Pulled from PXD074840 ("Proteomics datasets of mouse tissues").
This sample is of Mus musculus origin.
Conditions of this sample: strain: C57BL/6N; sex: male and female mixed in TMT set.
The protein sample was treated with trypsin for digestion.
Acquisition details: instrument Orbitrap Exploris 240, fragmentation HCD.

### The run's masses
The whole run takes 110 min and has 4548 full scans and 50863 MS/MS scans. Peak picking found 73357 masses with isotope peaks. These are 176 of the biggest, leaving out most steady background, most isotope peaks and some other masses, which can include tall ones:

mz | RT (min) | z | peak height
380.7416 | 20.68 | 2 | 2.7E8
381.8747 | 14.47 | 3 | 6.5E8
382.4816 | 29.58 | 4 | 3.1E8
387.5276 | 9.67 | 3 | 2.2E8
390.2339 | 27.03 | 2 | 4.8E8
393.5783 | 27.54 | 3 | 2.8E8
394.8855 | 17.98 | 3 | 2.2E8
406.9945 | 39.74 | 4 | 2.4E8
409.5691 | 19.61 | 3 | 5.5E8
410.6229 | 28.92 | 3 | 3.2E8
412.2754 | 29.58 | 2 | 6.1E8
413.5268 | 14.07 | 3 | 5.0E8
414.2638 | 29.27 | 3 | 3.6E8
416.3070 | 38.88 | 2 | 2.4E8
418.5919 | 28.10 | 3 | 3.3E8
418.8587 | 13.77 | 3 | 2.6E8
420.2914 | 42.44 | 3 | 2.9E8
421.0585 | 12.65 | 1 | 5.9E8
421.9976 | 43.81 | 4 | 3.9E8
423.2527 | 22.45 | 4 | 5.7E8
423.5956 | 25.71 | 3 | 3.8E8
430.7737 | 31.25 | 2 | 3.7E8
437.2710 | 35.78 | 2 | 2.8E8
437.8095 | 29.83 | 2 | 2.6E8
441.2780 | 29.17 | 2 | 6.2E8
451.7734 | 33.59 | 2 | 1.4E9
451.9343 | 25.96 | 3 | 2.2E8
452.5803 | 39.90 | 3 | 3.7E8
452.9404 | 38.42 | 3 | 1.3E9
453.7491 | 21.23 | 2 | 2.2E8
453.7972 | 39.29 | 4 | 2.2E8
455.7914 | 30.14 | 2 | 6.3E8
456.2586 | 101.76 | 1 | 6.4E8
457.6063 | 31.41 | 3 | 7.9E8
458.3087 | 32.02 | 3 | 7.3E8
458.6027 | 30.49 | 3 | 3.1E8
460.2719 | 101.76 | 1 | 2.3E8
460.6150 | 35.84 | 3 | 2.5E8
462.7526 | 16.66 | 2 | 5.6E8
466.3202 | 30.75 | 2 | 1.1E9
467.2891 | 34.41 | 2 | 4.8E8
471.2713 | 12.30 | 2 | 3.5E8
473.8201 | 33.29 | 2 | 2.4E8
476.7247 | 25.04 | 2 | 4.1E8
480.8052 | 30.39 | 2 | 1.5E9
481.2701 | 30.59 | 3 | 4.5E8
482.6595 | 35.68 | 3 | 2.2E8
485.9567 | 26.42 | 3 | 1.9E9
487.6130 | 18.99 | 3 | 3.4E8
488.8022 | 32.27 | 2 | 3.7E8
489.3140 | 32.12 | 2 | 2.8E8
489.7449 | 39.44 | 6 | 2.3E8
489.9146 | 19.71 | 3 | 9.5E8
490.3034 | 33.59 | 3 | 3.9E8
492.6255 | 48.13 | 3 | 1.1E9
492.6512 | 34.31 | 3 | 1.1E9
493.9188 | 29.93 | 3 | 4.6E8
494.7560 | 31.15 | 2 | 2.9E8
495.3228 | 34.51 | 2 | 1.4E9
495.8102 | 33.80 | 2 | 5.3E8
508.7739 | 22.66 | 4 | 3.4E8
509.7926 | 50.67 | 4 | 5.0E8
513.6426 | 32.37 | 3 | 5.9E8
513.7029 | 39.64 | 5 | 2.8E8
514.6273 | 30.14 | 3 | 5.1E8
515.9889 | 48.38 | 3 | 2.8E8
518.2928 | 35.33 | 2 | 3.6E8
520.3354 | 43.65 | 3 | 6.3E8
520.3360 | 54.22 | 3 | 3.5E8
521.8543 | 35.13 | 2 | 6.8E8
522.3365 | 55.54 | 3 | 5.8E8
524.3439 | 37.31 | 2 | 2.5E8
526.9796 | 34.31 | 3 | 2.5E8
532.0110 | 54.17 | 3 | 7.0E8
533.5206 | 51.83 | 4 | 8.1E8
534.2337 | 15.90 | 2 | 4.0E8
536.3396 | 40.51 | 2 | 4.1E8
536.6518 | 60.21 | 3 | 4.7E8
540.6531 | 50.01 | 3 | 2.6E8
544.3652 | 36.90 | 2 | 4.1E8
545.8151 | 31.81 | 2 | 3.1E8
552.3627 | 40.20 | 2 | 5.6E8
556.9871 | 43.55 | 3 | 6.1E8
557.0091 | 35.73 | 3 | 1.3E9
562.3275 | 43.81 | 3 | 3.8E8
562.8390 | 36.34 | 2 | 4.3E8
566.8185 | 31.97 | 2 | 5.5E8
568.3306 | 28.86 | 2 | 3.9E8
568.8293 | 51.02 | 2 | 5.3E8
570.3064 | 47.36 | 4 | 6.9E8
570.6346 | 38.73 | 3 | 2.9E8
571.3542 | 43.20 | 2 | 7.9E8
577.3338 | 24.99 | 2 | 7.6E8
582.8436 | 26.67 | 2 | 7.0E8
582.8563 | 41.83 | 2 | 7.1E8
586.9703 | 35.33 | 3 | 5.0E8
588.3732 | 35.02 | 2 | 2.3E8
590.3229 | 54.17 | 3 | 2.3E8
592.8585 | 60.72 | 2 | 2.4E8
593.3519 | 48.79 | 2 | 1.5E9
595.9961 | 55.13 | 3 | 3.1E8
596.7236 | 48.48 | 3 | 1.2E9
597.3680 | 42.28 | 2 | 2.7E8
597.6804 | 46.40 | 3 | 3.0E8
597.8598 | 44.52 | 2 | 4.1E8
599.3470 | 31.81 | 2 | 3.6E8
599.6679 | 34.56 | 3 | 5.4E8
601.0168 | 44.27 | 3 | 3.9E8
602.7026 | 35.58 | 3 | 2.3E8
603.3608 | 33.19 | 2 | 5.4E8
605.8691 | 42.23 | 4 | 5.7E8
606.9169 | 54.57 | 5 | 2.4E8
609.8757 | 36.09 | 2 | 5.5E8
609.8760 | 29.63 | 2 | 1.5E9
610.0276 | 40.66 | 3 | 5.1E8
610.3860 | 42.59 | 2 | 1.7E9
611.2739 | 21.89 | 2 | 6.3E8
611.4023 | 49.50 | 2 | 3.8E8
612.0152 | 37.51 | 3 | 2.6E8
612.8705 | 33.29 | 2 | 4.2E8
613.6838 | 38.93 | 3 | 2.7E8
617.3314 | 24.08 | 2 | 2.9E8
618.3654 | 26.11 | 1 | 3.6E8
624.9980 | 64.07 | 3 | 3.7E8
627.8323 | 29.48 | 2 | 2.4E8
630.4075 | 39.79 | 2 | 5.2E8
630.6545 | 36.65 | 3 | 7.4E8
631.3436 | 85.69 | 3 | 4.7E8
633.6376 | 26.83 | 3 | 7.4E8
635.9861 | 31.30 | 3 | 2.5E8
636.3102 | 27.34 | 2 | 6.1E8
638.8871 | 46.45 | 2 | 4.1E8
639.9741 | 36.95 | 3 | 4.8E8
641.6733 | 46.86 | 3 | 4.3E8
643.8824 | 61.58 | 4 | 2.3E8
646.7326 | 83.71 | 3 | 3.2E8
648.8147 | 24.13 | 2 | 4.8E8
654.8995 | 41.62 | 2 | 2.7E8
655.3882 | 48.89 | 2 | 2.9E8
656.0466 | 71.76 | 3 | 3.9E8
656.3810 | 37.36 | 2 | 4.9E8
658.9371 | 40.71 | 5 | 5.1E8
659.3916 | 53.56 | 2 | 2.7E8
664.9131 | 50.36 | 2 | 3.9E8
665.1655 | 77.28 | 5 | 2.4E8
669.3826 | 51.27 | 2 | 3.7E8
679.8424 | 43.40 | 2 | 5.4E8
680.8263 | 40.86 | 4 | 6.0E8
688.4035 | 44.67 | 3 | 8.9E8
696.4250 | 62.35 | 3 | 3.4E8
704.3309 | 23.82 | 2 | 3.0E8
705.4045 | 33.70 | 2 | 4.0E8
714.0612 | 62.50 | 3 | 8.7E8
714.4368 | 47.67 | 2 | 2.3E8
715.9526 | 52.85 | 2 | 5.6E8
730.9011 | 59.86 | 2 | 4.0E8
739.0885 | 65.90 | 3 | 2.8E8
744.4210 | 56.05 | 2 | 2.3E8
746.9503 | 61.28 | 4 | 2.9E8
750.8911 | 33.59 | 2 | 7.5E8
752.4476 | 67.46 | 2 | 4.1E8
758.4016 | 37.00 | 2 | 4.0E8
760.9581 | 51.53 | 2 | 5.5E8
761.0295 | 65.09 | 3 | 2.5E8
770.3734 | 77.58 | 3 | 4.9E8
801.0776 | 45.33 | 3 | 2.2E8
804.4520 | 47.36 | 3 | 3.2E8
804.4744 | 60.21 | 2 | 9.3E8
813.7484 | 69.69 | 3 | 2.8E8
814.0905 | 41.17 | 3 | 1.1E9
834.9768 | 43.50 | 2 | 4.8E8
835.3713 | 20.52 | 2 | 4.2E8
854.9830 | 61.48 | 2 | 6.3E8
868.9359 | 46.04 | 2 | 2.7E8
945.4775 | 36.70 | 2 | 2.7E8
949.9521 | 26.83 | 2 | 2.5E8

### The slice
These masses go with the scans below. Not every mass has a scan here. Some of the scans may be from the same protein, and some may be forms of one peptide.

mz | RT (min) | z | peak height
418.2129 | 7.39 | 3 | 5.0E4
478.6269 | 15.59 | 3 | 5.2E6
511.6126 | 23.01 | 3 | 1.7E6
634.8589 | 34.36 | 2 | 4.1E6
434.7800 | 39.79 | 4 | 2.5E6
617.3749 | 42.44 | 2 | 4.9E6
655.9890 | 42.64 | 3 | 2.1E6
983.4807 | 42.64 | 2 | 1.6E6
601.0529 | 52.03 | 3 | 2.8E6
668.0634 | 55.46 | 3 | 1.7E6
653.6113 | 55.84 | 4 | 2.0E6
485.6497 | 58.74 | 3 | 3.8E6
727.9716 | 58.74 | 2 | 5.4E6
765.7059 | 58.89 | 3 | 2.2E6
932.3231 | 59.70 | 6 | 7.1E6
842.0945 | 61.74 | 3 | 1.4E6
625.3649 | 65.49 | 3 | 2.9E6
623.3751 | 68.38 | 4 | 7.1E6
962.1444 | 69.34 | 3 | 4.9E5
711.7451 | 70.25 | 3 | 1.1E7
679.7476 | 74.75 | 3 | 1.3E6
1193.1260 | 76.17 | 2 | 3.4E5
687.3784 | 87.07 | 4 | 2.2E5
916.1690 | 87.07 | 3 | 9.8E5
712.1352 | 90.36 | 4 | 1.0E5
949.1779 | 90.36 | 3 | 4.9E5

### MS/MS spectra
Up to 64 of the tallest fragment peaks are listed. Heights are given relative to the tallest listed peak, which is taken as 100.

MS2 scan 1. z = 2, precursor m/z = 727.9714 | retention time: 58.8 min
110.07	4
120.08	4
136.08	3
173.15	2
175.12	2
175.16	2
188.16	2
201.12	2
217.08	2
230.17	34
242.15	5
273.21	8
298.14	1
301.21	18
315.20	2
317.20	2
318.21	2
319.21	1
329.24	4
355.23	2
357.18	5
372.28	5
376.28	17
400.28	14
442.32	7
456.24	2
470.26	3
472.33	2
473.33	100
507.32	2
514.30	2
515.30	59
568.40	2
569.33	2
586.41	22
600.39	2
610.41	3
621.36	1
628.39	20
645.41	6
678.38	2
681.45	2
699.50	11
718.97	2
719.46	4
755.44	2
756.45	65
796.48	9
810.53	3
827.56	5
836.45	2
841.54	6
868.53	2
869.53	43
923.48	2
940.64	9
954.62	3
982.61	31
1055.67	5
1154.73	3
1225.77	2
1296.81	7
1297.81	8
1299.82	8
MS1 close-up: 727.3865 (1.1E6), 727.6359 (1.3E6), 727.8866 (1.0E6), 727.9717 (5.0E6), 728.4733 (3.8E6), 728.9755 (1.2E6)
Fragment annotation: y1 +K(tmt) at 376.28 | y2 +P at 473.33 | y3 +L at 586.41 | y4 +I at 699.50 | y5 +Q at 827.56 | y6 +L at 940.64 | y7 +D at 1055.67 | y8 +V at 1154.73 | b1 +(tmt)-A at 301.21 | b2 +V at 400.28 | b3 +D at 515.30 | b4 +L at 628.39 | b5 +Q at 756.45 | b6 +I at 869.53 | b7 +L at 982.61 | y3-H2O at 568.40 | y5-NH3 at 810.53 | a1 at 273.21 | a2 at 372.28 | a4 at 600.39 | a6 at 841.54 | a7 at 954.62 | precursor-H2O++ at 718.97 | precursor-NH3++ at 719.46 | internal-LQ at 242.15 | internal-LQI at 355.23 | internal-DLQ at 357.18 | internal-VDLQ at 456.24 | internal-DLQI at 470.26 | cleaved tag at 230.17
Candidate peptides:
1. (tmt)-AVDLQILPK(tmt): 99%
Source protein: Large ribosomal subunit protein eL6 (Rpl6, P47911)

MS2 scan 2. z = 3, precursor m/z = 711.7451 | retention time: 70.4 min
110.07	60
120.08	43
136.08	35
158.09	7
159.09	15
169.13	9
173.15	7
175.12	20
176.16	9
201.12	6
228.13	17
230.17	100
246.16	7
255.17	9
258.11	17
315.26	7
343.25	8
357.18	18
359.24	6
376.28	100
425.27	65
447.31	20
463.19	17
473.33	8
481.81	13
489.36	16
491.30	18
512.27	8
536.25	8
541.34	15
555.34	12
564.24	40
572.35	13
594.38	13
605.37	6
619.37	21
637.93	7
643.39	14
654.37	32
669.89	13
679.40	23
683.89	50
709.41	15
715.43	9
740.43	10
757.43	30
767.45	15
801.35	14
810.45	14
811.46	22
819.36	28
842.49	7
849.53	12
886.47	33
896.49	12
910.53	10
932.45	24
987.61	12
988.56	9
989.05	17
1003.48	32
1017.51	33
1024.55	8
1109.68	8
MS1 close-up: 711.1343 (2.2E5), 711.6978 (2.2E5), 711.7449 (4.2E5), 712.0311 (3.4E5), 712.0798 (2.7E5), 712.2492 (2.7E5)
Fragment annotation: y1 +K(tmt) at 376.28 | y2 +D at 491.30 | y2++ at 246.16 | y3 +Y at 654.37 | y4 +I at 767.45 | y5 +E at 896.49 | y6 +Q at 1024.55 | b3 +(tmt)-FK(tmt)D at 849.53 | b3++ at 425.27 | b4++ +I at 481.81 | b5 +F at 1109.68 | b5++ at 555.34 | b6++ +Q at 619.37 | b7++ +E at 683.89 | b8++ +I at 740.43 | b2-NH3++ at 359.24 | imm. F at 120.08 | imm. Y at 136.08 | cleaved tag at 230.17
Candidate peptides:
1. (tmt)-FK(tmt)DIFQEIYDK(tmt): 99%
Source protein: Isocitrate dehydrogenase [NADP] cytoplasmic (Idh1, O88844)

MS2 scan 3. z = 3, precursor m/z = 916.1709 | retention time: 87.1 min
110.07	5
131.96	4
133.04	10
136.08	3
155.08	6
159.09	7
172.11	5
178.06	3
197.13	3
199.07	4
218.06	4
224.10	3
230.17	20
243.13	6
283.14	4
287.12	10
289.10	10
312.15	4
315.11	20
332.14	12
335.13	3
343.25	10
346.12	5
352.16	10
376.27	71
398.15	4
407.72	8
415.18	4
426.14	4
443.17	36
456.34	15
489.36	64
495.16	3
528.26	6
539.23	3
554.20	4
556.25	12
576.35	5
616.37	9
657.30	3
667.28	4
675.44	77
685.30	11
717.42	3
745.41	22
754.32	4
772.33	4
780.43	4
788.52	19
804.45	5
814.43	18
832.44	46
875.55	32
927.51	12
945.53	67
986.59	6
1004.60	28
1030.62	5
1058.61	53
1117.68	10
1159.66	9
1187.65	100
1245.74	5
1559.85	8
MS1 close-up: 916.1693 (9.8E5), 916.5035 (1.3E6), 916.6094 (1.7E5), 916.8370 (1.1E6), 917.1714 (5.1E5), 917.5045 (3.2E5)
Fragment annotation: y1 +K(tmt) at 376.27 | y2 +I at 489.36 | y3 +W at 675.44 | y4 +L at 788.52 | y5 +S at 875.55 | y6 +E at 1004.60 | y7 +L at 1117.68 | y8 +Q at 1245.74 | y11 +PGC(cam) at 1559.85 | y11++ at 780.43 | b1 +(tmt)-L at 343.25 | b2 +L at 456.34 | b3 +C(cam) at 616.37 | b4 +E at 745.41 | b5 +S at 832.44 | b6 +L at 945.53 | b7 +L at 1058.61 | b8 +E at 1187.65 | y6-H2O at 986.59 | b5-H2O at 814.43 | b6-H2O at 927.51 | a4 at 717.42 | a5 at 804.45 | a7 at 1030.62 | a8 at 1159.66 | internal-PG at 155.08 | internal-GC(cam) at 218.06 | internal-LE at 243.13 | internal-C(cam)Q at 289.10 | internal-PGC(cam) at 315.11 | internal-GC(cam)Q at 346.12 | internal-PGC(cam)Q at 443.17 | internal-PGC(cam)QL at 556.25 | internal-PGC(cam)QLE at 685.30 | imm. C(cam) at 133.04 | imm. W at 159.09 | cleaved tag at 230.17
Candidate peptides:
1. (tmt)-LLC(cam)ESLLEPGC(cam)QLESLWIK(tmt): 99%
Source protein: Ribonuclease inhibitor (Rnh1, Q91VI7)

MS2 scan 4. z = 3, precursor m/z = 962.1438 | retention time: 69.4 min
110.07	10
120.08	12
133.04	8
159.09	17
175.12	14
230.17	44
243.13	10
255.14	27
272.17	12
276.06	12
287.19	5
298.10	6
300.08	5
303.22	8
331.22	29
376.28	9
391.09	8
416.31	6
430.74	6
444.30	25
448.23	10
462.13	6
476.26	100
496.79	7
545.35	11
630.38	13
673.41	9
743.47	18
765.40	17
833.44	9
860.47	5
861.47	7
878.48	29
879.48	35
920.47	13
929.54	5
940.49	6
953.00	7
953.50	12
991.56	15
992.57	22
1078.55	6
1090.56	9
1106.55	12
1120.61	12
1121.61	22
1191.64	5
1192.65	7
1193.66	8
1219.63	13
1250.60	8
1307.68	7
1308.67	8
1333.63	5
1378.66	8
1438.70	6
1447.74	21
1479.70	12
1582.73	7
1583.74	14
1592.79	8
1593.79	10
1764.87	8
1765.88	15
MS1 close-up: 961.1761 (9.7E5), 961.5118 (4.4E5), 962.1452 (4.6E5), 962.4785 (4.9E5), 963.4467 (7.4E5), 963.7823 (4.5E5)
Fragment annotation: y1 +R at 175.12 | y3 +LC(cam) at 448.23 | y10 at 1438.70 | b1 +(tmt)-T at 331.22 | b2 +L at 444.30 | b3 +W at 630.38 | b4 +L at 743.47 | b5 +W at 929.54 | a1 at 303.22 | a2 at 416.31 | imm. C(cam) at 133.04 | imm. W at 159.09 | cleaved tag at 230.17
Candidate peptides:
1. (tmt)-TLWLWEC(cam)DITAEGC(cam)K(tmt)DLC(cam)R: 99%
Source protein: Ribonuclease inhibitor (Rnh1, Q91VI7)

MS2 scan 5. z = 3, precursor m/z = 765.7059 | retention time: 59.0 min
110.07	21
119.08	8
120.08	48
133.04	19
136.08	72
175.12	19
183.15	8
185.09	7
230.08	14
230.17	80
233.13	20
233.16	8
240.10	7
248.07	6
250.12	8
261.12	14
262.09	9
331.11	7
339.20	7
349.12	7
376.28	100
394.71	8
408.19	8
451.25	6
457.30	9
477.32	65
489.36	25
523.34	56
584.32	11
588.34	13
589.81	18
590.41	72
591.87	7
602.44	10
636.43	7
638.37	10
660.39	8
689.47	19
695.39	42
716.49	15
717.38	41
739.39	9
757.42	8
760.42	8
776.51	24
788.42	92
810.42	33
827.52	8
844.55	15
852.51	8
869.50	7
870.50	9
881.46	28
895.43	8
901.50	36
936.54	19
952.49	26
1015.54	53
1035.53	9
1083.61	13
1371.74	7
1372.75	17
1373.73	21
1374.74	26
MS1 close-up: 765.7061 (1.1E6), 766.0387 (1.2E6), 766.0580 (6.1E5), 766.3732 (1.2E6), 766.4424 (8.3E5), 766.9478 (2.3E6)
Fragment annotation: y1 +K(tmt) at 376.28 | y2 +T at 477.32 | y3 +L at 590.41 | y4 +V at 689.47 | y5 +S at 776.51 | y6 +C(cam) at 936.54 | y7 +F at 1083.61 | b2 +TC(cam) at 262.09 | b3 +S at 349.12 | b3-H2O at 331.11 | internal-PYF at 408.19 | imm. F at 120.08 | imm. C(cam) at 133.04 | imm. Y at 136.08 | cleaved tag at 230.17
Candidate peptides:
1. TC(cam)SLTAASC(cam)PYFC(cam)SVLTK(tmt): 99%
Source protein: Ribonuclease inhibitor (Rnh1, Q91VI7)

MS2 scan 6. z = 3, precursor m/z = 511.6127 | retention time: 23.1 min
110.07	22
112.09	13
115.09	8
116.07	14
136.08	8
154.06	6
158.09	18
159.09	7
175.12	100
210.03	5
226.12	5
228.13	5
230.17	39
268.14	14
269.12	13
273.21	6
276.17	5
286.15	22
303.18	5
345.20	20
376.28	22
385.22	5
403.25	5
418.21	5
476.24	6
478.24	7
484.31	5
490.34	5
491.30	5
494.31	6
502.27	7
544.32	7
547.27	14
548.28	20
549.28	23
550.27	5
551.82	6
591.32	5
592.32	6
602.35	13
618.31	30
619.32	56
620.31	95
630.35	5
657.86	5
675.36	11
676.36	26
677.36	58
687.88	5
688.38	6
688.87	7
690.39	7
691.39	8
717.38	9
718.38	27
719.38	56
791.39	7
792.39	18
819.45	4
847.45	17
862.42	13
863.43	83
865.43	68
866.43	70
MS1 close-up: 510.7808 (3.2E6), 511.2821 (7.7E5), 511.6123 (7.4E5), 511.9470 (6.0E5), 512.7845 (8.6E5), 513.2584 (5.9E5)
Fragment annotation: no assignments
Candidate peptides: no confident match

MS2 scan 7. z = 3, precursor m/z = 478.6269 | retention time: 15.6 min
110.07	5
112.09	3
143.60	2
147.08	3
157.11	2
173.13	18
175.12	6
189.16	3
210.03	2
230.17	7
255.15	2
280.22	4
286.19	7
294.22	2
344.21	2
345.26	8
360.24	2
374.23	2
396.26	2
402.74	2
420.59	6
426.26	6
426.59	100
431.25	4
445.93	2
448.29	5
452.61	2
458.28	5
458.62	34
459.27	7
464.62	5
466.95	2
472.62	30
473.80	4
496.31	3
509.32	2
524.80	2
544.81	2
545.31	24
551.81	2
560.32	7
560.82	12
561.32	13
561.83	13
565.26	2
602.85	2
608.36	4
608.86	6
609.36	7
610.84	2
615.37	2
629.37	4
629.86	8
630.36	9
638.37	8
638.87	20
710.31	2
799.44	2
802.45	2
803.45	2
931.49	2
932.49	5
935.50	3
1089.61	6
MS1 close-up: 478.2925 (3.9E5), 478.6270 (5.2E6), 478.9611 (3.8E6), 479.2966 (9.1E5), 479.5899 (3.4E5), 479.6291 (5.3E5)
Fragment annotation: no assignments
Candidate peptides: no peptide assigned

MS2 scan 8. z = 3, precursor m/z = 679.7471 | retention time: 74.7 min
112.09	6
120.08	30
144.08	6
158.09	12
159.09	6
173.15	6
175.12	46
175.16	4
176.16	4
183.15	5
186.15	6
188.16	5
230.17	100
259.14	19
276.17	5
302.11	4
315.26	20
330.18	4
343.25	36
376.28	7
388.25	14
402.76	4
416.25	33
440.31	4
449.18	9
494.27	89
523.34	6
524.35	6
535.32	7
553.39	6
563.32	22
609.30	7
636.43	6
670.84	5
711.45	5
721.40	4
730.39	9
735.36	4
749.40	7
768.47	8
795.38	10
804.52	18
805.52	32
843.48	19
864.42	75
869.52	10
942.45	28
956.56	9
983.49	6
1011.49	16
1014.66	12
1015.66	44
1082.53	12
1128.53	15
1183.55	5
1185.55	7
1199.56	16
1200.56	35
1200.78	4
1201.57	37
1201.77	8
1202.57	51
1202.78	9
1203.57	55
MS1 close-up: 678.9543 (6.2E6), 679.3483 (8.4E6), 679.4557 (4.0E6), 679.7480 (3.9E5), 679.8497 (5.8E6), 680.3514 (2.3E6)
Fragment annotation: y1 +R at 175.12 | y6 at 711.45 | y7 +G at 768.47 | y8 +T at 869.52 | b5 at 730.39 | b6 +L at 843.48 | b7 +L at 956.56 | y1-NH3 at 158.09 | imm. R-NH3 at 112.09 | cleaved tag at 230.17
Candidate peptides:
1. (tmt)-QLDSGLLLVTGPLVINR: 85%
2. (tmt)-LQDSGLLLVTGPLVINR: 5%
Two adjacent residues could be the other way round.
Source protein: Large ribosomal subunit protein eL6 (Rpl6, P47911)
Apparently also in the isolation window: (tmt)-WFWDFATR (2+, m/z 679.35): y2 at 276.17 | y4 at 494.27 | b2 at 563.32 | y5 at 609.30 | b3 at 749.40 | y6 at 795.38 | b4 at 864.42 | y7 at 942.45 | b5 at 1011.49 | b6 at 1082.53

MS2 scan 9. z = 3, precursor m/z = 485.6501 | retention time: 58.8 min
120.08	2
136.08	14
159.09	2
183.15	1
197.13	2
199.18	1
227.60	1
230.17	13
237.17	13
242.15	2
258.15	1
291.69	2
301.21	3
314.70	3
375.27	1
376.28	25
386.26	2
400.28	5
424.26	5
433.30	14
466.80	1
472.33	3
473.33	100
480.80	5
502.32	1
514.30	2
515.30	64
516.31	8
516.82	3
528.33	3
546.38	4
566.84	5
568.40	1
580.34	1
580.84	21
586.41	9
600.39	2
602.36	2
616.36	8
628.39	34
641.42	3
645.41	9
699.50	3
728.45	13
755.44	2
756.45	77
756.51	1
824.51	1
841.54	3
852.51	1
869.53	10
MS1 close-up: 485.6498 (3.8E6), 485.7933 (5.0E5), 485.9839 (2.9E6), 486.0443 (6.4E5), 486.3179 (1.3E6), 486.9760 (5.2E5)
The same neutral mass as scan 1, at another charge and at about the same time. Recurring here: that scan's b3, b4, b5, b6, y1, y2, y3 and y4.
Fragment annotation: y1 +K(tmt) at 376.28 | y2 +P at 473.33 | y2++ at 237.17 | y3 +L at 586.41 | y4 +I at 699.50 | y7++ +DLQ at 528.33 | b1 +(tmt)-A at 301.21 | b2 +V at 400.28 | b3 +D at 515.30 | b4 +L at 628.39 | b5 +Q at 756.45 | b6 +I at 869.53 | y3-H2O at 568.40 | b6-NH3 at 852.51 | a4 at 600.39 | a5 at 728.45 | a6 at 841.54 | internal-LQ at 242.15 | cleaved tag at 230.17
Candidate peptides:
1. (tmt)-AVDLQILPK(tmt): 99%
Source protein: Large ribosomal subunit protein eL6 (Rpl6, P47911)

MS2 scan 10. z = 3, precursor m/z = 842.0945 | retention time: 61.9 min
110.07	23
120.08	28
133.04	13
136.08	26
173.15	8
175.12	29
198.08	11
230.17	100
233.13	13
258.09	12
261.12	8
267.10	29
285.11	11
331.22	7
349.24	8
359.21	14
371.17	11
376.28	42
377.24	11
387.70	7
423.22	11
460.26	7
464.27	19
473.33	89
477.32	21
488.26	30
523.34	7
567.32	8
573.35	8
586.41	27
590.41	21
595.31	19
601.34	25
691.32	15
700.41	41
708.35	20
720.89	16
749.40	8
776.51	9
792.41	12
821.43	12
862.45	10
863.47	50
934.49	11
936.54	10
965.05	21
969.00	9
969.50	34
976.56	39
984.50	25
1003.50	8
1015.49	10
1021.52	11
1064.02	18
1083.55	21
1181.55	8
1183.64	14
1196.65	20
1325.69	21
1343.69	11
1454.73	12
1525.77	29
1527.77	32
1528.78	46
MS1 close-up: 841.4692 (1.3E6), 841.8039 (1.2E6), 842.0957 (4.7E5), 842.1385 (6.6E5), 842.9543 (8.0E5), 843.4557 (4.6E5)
Compared with scan 5, this peptide measures about 229.17 Da heavier. Recurring here: that scan's y1, y2, y3, y5 and y6.
Fragment annotation: y1 +K(tmt) at 376.28 | y2 +T at 477.32 | y3 +L at 590.41 | y5 +SV at 776.51 | y6 +C(cam) at 936.54 | b1 +(tmt)-T at 331.22 | b5 at 792.41 | b7 +AA at 934.49 | b8 +S at 1021.52 | b9 +C(cam) at 1181.55 | y6-NH3++ at 460.26 | b8-H2O at 1003.50 | imm. F at 120.08 | imm. C(cam) at 133.04 | imm. Y at 136.08 | cleaved tag at 230.17
Candidate peptides:
1. (tmt)-TC(cam)SLTAASC(cam)PYFC(cam)SVLTK(tmt): 99%
Source protein: Ribonuclease inhibitor (Rnh1, Q91VI7)
Apparently also in the isolation window: (tmt)-EEIVYLPC(cam)IYR (2+, m/z 842.45): y1 at 175.12 | b2 at 488.26 | b3 at 601.34 | b4 at 700.41 | y5 at 708.35 | y6 at 821.43 | b5 at 863.47 | b6 at 976.56 | y7 at 984.50 | y9 at 1196.65 | y10 at 1325.69

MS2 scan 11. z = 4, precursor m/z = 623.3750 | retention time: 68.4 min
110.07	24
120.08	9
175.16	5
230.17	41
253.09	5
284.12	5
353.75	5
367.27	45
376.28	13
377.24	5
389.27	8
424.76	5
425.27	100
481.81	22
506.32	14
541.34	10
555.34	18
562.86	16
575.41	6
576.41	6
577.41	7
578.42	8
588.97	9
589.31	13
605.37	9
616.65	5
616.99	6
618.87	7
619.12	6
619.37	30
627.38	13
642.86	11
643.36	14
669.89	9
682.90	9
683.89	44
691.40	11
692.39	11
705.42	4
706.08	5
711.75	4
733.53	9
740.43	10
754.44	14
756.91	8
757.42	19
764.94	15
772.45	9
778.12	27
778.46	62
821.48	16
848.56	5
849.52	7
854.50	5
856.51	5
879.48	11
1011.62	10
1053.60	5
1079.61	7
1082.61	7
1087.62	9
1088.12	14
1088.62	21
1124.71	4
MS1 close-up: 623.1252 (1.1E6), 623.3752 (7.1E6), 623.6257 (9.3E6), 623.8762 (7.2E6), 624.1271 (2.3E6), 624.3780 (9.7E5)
Relative to scan 2, the neutral mass is about 357.26 Da heavier. Shared peaks include that scan's b3, b3++, b4++, b5++, b6++, b7++, b8++ and y1. Shifted by that mass: scan 2's y2 to 848.56 (y3 here), y3 to 1011.62 (y4 here), y4 to 1124.71 (y5 here).
Fragment annotation: y1 +K(tmt) at 376.28 | y2 +K(tmt) at 733.53 | y2++ at 367.27 | y3 +D at 848.56 | y4 +Y at 1011.62 | y4++ at 506.32 | y5 +I at 1124.71 | y5++ at 562.86 | y6++ +E at 627.38 | y8++ +FQ at 764.94 | y9++ +I at 821.48 | y11+++ +K(tmt)D at 705.42 | b1 +(tmt)-F at 377.24 | b3 +K(tmt)D at 849.52 | b3++ at 425.27 | b4++ +I at 481.81 | b5++ +F at 555.34 | b6++ +Q at 619.37 | b7++ +E at 683.89 | b8++ +I at 740.43 | b10++ +YD at 879.48 | y7-NH3++ at 682.90 | precursor-H2O++++ at 618.87 | precursor-NH3++++ at 619.12 | imm. F at 120.08 | cleaved tag at 230.17
Candidate peptides:
1. (tmt)-FK(tmt)DIFQEIYDK(tmt)K(tmt): 99%
Source protein: Isocitrate dehydrogenase [NADP] cytoplasmic (Idh1, O88844)

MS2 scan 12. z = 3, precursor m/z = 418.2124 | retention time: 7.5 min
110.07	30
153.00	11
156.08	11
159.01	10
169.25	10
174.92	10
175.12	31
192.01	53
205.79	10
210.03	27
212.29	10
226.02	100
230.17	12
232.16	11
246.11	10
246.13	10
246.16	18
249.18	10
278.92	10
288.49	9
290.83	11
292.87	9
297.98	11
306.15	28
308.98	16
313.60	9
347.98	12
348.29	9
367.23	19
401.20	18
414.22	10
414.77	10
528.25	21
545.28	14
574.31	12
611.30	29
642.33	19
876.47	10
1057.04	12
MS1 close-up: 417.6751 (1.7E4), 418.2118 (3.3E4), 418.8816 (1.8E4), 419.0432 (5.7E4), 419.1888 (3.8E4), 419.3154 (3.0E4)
Fragment annotation: y1 +R at 175.12 | y4 +QQN at 545.28 | y5 +P at 642.33 | b1 +(tmt)-H at 367.23 | b3 +ED at 611.30 | b3++ at 306.15 | y4-NH3 at 528.25 | imm. H at 110.07 | cleaved tag at 230.17
Candidate peptides:
1. (tmt)-HEDPQQNR: 95%
Source protein: Calpain-5 (Capn5, O08688)

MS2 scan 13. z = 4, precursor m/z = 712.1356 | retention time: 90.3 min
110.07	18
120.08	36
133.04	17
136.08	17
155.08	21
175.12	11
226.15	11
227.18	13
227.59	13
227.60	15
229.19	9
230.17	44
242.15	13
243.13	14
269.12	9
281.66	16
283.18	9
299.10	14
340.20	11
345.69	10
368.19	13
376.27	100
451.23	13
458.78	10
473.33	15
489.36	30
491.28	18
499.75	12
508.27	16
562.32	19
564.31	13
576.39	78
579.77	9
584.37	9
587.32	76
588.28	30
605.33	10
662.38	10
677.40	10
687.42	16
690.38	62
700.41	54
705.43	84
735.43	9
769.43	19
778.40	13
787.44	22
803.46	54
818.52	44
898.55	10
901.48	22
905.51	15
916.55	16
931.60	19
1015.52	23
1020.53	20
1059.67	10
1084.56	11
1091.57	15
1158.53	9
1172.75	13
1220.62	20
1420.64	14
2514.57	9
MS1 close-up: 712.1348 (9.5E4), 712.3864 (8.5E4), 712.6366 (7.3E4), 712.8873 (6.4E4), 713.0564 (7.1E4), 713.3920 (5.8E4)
Fragment annotation: y1 +K(tmt) at 376.27 | y2 +L at 489.36 | y3 +S at 576.39 | y4 +E at 705.43 | y5 +L at 818.52 | y6 +L at 931.60 | y7 +Q at 1059.67 | y8 +L at 1172.75 | b3 +(tmt)-ELD at 587.32 | b4 +L at 700.41 | b5 +S at 787.44 | b6 +N at 901.48 | b7 +N at 1015.52 | b11 at 1420.64 | y4-H2O at 687.42 | b5-H2O at 769.43 | b8-NH3 at 1158.53 | internal-GP at 155.08 | internal-LL at 227.18 | internal-LQ at 242.15 | internal-LE at 243.13 | internal-GGPG at 269.12 | imm. C(cam) at 133.04 | cleaved tag at 230.17
Candidate peptides:
1. (tmt)-ELDLSNNC(cam)MGGPGVLQLLESLK(tmt): 99%
Source protein: Ribonuclease inhibitor (Rnh1, Q91VI7)

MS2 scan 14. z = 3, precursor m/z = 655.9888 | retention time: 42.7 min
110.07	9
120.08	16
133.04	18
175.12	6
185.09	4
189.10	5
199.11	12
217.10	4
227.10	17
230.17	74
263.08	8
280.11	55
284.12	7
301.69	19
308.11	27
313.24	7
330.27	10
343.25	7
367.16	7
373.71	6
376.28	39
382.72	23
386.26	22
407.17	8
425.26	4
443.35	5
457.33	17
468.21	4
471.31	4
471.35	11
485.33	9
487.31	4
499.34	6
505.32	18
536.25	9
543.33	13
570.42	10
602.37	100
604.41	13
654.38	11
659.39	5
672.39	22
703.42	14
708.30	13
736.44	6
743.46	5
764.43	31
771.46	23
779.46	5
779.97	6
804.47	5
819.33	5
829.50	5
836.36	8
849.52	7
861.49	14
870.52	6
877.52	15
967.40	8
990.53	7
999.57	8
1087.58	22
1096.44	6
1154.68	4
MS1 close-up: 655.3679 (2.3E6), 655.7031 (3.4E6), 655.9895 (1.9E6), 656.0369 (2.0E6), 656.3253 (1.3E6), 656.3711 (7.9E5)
Fragment annotation: y1 +R at 175.12 | y4 +EMT at 536.25 | y6 +GD at 708.30 | y7 +Q at 836.36 | y8 +M at 967.40 | y9 +E at 1096.44 | b1 +(tmt)-I at 343.25 | b2 +Q at 471.31 | b5 +GGS at 672.39 | b6 +V at 771.46 | b7 +V at 870.52 | b8 +E at 999.57 | y7-NH3 at 819.33 | b5-H2O at 654.38 | a6 at 743.46 | cleaved tag at 230.17
Candidate peptides:
1. (tmt)-IQGGSVVEMQGDEMTR: 99%
Source protein: Isocitrate dehydrogenase [NADP] cytoplasmic (Idh1, O88844)

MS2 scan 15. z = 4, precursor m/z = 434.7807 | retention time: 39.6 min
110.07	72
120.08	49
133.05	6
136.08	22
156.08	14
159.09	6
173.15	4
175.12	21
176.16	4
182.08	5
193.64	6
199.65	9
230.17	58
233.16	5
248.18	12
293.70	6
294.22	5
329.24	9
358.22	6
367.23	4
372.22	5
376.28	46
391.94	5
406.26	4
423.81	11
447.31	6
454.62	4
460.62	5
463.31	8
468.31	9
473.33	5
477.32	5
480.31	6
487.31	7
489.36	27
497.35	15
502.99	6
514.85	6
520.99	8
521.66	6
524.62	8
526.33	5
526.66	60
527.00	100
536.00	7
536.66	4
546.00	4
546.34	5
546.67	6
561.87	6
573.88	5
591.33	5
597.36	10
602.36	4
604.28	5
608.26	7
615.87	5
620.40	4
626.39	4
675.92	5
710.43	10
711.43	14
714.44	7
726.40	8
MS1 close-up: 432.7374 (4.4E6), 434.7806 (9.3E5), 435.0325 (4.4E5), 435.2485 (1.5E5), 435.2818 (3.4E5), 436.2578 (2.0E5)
Fragment annotation: y1 +K(tmt) at 376.28 | y2 +L at 489.36 | y3++ +K(tmt) at 423.81 | y4++ +F at 497.35 | y5++ +E at 561.87 | y6++ +E at 626.39 | y7++ +V at 675.92 | b1++ +(tmt)-R at 193.64 | b4++ +VEE at 372.22 | b2-NH3 at 468.31 | b3-NH3 at 597.36 | b4-NH3 at 726.40 | b6-NH3++ at 615.87 | imm. F at 120.08 | cleaved tag at 230.17
Candidate peptides:
1. (tmt)-RVEEFK(tmt)LK(tmt): 99%
Source protein: Isocitrate dehydrogenase [NADP] cytoplasmic (Idh1, O88844) (or a close relative)

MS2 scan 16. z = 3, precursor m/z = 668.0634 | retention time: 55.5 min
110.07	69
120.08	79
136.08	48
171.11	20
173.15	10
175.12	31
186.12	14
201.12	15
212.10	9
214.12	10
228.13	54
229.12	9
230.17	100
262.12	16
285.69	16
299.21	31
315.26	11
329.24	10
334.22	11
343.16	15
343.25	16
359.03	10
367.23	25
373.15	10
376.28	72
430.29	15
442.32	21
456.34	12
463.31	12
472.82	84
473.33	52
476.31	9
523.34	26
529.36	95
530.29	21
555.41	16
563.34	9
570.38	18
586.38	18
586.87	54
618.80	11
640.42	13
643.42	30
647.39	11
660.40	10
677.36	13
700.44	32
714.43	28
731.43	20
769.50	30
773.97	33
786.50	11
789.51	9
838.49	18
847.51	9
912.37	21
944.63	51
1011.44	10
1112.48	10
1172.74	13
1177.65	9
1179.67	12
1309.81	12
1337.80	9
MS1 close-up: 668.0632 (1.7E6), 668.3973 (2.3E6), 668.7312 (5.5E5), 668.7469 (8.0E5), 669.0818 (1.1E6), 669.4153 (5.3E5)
Fragment annotation: y1 +K(tmt) at 376.28 | y4 +PNK(tmt) at 944.63 | y4++ at 472.82 | y5++ +L at 529.36 | y6 +D at 1172.74 | y6++ at 586.87 | y7++ +I at 643.42 | y8++ +N at 700.44 | y9++ +F at 773.97 | y10++ +E at 838.49 | b2 +LG at 171.11 | b3 +G at 228.13 | internal-GGV at 214.12 | internal-NID at 343.16 | imm. F at 120.08 | cleaved tag at 230.17
Candidate peptides:
1. LGGVEFNIDLPNK(tmt)K(tmt): 99%
Source protein: Copper transport protein ATOX1 (Atox1, O08997)

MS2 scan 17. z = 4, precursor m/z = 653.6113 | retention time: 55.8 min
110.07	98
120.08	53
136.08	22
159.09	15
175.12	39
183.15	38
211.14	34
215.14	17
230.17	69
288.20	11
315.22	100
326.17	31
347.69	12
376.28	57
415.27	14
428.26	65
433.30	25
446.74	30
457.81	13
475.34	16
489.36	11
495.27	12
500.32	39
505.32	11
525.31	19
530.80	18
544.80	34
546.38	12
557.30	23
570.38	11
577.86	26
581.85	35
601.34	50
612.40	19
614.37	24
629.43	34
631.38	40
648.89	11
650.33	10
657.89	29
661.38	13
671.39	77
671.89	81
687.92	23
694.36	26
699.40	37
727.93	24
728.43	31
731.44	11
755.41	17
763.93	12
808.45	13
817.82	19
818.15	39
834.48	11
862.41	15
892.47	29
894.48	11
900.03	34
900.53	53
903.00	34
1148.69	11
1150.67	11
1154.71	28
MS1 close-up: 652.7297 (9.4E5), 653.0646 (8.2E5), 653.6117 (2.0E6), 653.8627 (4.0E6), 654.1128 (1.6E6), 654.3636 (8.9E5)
Fragment annotation: y1 +R at 175.12 | y4 +PGV at 428.26 | y5 +E at 557.30 | y6 +H at 694.36 | y6++ at 347.69 | b5++ at 525.31 | b6++ +L at 581.85 | b7++ +V at 631.38 | b8++ +L at 687.92 | b9++ +S at 731.44 | b12++ +NND at 903.00 | b12-NH3++ at 894.48 | imm. H at 110.07 | imm. F at 120.08 | cleaved tag at 230.17
Candidate peptides:
1. (tmt)-ADFK(tmt)ELVLSNNDLHEPGVR: 99%
Source protein: Ribonuclease inhibitor (Rnh1, Q91VI7)

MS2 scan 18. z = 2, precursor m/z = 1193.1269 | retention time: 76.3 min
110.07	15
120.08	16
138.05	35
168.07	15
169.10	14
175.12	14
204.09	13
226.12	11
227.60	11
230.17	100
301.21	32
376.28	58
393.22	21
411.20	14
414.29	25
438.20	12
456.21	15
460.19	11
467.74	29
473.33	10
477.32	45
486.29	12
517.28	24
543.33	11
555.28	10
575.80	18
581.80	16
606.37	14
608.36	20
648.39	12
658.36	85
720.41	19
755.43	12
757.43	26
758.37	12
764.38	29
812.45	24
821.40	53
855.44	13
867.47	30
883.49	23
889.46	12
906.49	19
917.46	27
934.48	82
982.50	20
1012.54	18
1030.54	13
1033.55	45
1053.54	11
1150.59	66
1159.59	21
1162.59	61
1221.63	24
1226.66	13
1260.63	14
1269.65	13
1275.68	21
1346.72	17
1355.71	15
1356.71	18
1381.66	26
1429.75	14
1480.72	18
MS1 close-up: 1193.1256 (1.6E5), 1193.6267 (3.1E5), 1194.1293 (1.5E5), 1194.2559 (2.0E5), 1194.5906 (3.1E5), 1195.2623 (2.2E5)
Fragment annotation: y1 +K(tmt) at 376.28 | y2 +T at 477.32 | y3 +M at 608.36 | y4 +F at 755.43 | y5 +G at 812.45 | y6 +A at 883.49 | y7 +E at 1012.54 | y9 +TI at 1226.66 | y10 +E at 1355.71 | b1 +(tmt)-A at 301.21 | b2 +L at 414.29 | b3 +E at 543.33 | b4 +D at 658.36 | b5 +V at 757.43 | b6 +C(cam) at 917.46 | b7 +I at 1030.54 | b8 +E at 1159.59 | b9 +T at 1260.63 | y13-H2O++ at 855.44 | a6 at 889.46 | imm. F at 120.08 | cleaved tag at 230.17 | y10 isotope at 1356.71
Candidate peptides:
1. (tmt)-ALEDVC(cam)IETIEAGFMTK(tmt): 99%
Source protein: Isocitrate dehydrogenase [NADP] cytoplasmic (Idh1, O88844)

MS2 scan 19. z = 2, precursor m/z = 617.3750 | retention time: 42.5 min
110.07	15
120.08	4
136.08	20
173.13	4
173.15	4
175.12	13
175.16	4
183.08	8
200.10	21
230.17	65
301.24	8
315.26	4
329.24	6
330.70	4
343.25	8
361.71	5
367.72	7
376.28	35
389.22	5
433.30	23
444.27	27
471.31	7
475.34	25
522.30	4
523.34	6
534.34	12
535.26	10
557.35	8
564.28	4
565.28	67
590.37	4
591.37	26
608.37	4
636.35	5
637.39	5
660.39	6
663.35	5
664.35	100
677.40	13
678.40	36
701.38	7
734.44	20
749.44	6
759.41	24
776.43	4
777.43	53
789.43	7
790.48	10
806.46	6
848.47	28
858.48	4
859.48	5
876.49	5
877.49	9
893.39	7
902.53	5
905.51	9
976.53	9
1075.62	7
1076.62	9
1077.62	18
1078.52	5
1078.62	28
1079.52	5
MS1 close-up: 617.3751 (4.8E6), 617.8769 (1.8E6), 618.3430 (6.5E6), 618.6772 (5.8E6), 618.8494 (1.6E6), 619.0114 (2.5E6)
Fragment annotation: y1 +K(tmt) at 376.28 | y2 +V at 475.34 | y3 +D at 590.37 | y4 +S at 677.40 | y5 +I at 790.48 | y6 +D at 905.51 | b1 +(tmt)-V at 329.24 | b2 +D at 444.27 | b3 +I at 557.35 | b5 +SD at 759.41 | b6 +V at 858.48 | a1 at 301.24 | precursor-H2O++ at 608.37 | cleaved tag at 230.17
Candidate peptides:
1. (tmt)-VDISDVK(tmt): 99%
Source protein: Large ribosomal subunit protein eL6 (Rpl6, P47911)
Apparently also in the isolation window: (tmt)-GYDVIAQAQSGTGK(tmt) (3+, m/z 618.34): y2 at 433.30 | y3 at 534.34 | b3 at 565.28 | y4 at 591.37 | b4 at 664.35 | y5 at 678.40 | b5 at 777.43 | y6 at 806.46 | b6 at 848.47 | y7 at 877.49 | b7 at 976.53

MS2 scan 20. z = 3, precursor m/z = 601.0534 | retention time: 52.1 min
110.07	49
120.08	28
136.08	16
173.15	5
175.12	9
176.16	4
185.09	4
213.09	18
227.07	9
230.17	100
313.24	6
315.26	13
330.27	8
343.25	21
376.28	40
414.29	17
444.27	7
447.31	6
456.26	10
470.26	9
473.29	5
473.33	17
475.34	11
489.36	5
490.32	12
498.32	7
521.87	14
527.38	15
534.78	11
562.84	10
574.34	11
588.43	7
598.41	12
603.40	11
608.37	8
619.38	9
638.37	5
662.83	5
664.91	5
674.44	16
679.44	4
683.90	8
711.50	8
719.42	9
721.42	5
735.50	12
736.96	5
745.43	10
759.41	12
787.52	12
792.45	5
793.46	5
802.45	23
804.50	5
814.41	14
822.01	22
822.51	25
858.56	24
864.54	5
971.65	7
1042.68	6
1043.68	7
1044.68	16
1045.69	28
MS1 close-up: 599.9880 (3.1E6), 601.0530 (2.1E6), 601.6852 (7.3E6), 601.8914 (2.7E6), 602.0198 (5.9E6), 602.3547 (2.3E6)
Compared with scan 19, this peptide measures about 567.40 Da heavier. The peaks in common include that scan's b2, b5 and y1.
Fragment annotation: y1 +K(tmt) at 376.28 | y2 +P at 473.33 | y5++ +VK(tmt)I at 521.87 | y8++ +ISD at 679.44 | y9++ +D at 736.96 | b2 +(tmt)-VD at 444.27 | b5 +ISD at 759.41 | b7++ +VK(tmt) at 608.37 | b8++ +I at 664.91 | cleaved tag at 230.17
Candidate peptides:
1. (tmt)-VDISDVK(tmt)IPK(tmt): 90%
Source protein: Large ribosomal subunit protein eL6 (Rpl6, P47911)
Apparently also in the isolation window: (tmt)-LISSDGHEFIVK(tmt) (3+, m/z 601.69): y2 at 475.34 | y3 at 588.43 | y4 at 735.50 | b5 at 745.43 | b6 at 802.45 | y5 at 864.54

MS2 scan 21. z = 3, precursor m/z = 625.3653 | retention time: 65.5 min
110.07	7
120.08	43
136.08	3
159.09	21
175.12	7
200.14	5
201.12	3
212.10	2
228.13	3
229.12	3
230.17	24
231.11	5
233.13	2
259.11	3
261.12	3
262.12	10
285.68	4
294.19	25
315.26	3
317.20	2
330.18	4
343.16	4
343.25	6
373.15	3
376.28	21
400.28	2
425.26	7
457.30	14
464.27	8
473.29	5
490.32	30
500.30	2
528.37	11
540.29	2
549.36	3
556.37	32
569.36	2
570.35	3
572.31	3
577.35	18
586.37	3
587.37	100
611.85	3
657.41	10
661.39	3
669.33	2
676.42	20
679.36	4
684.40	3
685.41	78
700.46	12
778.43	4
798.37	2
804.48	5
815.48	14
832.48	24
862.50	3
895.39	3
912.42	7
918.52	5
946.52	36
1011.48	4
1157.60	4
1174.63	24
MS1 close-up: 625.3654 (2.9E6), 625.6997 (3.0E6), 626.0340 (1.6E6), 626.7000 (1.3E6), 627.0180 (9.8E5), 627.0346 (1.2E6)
Fragment annotation: y1 +K(tmt) at 376.28 | y2 +N at 490.32 | y3 +P at 587.37 | y3++ at 294.19 | y4 +L at 700.46 | y5 +D at 815.48 | b1 +(tmt)-L at 343.25 | b2 +G at 400.28 | b3 +G at 457.30 | b4 +V at 556.37 | b5 +E at 685.41 | b6 +F at 832.48 | b7 +N at 946.52 | b9 +ID at 1174.63 | y2-NH3 at 473.29 | y3-H2O at 569.36 | y3-NH3 at 570.35 | y3-NH3++ at 285.68 | b9-NH3 at 1157.60 | a1 at 315.26 | a4 at 528.37 | a5 at 657.41 | a6 at 804.48 | a7 at 918.52 | internal-NI-CO at 200.14 | internal-VE-CO at 201.12 | internal-PN at 212.10 | internal-NI at 228.13 | internal-VE at 229.12 | internal-FN at 262.12 | internal-NID at 343.16 | imm. F at 120.08 | cleaved tag at 230.17
Candidate peptides:
1. (tmt)-LGGVEFNIDLPNK(tmt): 99%
Source protein: Copper transport protein ATOX1 (Atox1, O08997)
Apparently also in the isolation window: (tmt)-SFLVWVNEEDHLR (3+, m/z 625.00): y1 at 175.12 | y3 at 425.26 | b2 at 464.27 | y4 at 540.29 | b3 at 577.35 | y5 at 669.33 | b4 at 676.42 | y6 at 798.37 | b5 at 862.50 | y7 at 912.42 | y8 at 1011.48

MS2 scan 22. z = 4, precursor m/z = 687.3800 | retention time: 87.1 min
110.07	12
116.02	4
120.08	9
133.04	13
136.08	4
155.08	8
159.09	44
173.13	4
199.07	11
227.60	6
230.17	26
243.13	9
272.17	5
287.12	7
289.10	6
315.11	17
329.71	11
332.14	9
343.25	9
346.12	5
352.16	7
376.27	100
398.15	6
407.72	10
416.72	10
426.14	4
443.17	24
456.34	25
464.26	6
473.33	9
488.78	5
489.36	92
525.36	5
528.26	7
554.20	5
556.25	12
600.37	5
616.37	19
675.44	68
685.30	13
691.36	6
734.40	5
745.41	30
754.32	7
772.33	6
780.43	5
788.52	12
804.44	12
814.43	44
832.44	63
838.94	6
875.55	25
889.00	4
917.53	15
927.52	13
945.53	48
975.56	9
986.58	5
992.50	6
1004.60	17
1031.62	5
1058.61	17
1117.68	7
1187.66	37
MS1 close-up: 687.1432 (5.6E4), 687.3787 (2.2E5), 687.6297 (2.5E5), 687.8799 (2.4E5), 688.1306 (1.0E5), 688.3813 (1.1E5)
Same neutral mass as scan 3, in a different charge state and at about the same time. The peaks in common include that scan's y1, y2, y3, y4, y5, y6, y7 and y11++.
Fragment annotation: y1 +K(tmt) at 376.27 | y2 +I at 489.36 | y3 +W at 675.44 | y4 +L at 788.52 | y5 +S at 875.55 | y6 +E at 1004.60 | y7 +L at 1117.68 | y11++ at 780.43 | b1 +(tmt)-L at 343.25 | b2 +L at 456.34 | b3 +C(cam) at 616.37 | b4 +E at 745.41 | b5 +S at 832.44 | b6 +L at 945.53 | b7 +L at 1058.61 | b8 +E at 1187.66 | y3-NH3++ at 329.71 | y6-H2O at 986.58 | b5-H2O at 814.43 | b6-H2O at 927.52 | a5 at 804.44 | a6 at 917.53 | internal-PG at 155.08 | internal-LE at 243.13 | internal-C(cam)Q at 289.10 | internal-PGC(cam) at 315.11 | internal-GC(cam)Q at 346.12 | internal-PGC(cam)Q at 443.17 | internal-PGC(cam)QL at 556.25 | internal-PGC(cam)QLE at 685.30 | imm. C(cam) at 133.04 | imm. W at 159.09 | cleaved tag at 230.17
Candidate peptides:
1. (tmt)-LLC(cam)ESLLEPGC(cam)QLESLWIK(tmt): 99%
Source protein: Ribonuclease inhibitor (Rnh1, Q91VI7)

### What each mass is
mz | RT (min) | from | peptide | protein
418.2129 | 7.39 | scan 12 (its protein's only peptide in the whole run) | (tmt)-HEDPQQNR | Capn5 (rests on one peptide)
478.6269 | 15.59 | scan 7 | unassigned | -
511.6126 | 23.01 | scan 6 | unassigned | -
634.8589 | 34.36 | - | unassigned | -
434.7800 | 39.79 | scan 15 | (tmt)-RVEEFK(tmt)LK(tmt) | Idh1 (or a close relative)
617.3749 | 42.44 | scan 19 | (tmt)-VDISDVK(tmt) | Rpl6
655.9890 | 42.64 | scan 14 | (tmt)-IQGGSVVEMQGDEMTR | Idh1
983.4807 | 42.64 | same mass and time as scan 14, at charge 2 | (tmt)-IQGGSVVEMQGDEMTR | Idh1
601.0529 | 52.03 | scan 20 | (tmt)-VDISDVK(tmt)IPK(tmt) | Rpl6
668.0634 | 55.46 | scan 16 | LGGVEFNIDLPNK(tmt)K(tmt) | Atox1
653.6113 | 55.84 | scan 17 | (tmt)-ADFK(tmt)ELVLSNNDLHEPGVR | Rnh1
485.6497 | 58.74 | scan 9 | (tmt)-AVDLQILPK(tmt) | Rpl6
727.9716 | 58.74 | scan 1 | (tmt)-AVDLQILPK(tmt) | Rpl6
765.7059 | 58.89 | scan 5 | TC(cam)SLTAASC(cam)PYFC(cam)SVLTK(tmt) | Rnh1
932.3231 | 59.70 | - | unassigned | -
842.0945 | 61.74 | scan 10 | (tmt)-TC(cam)SLTAASC(cam)PYFC(cam)SVLTK(tmt) | Rnh1
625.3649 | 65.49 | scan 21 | (tmt)-LGGVEFNIDLPNK(tmt) | Atox1
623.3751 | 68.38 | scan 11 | (tmt)-FK(tmt)DIFQEIYDK(tmt)K(tmt) | Idh1
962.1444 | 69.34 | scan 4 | (tmt)-TLWLWEC(cam)DITAEGC(cam)K(tmt)DLC(cam)R | Rnh1
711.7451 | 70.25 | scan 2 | (tmt)-FK(tmt)DIFQEIYDK(tmt) | Idh1
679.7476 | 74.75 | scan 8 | (tmt)-QLDSGLLLVTGPLVINR | Rpl6
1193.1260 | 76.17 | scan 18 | (tmt)-ALEDVC(cam)IETIEAGFMTK(tmt) | Idh1
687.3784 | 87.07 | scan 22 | (tmt)-LLC(cam)ESLLEPGC(cam)QLESLWIK(tmt) | Rnh1
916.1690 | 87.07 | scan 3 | (tmt)-LLC(cam)ESLLEPGC(cam)QLESLWIK(tmt) | Rnh1
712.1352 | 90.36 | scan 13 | (tmt)-ELDLSNNC(cam)MGGPGVLQLLESLK(tmt) | Rnh1
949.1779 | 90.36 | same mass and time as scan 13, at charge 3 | (tmt)-ELDLSNNC(cam)MGGPGVLQLLESLK(tmt) | Rnh1

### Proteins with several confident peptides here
- Scans 1, 8, 9, 19 and 20: 4 peptides of Large ribosomal subunit protein eL6 (Rpl6, P47911). These scans cover residues 175-191, 209-218 and 260-268 of its 296 residues.
- Scans 2, 11, 14, 15 and 18: 5 peptides of Isocitrate dehydrogenase [NADP] cytoplasmic (Idh1, O88844). These scans cover residues 5-20, 82-89, 223-234 and 358-374 of its 414 residues. 1 of the peptides could also come from a close relative.
- Scans 3, 4, 5, 10, 13, 17 and 22: 5 peptides of Ribonuclease inhibitor (Rnh1, Q91VI7). These scans cover residues 165-183, 255-273, 298-334 and 397-418 of its 456 residues.
- Scans 16 and 21: 2 peptides of Copper transport protein ATOX1 (Atox1, O08997). These scans cover residues 26-39 of its 68 residues.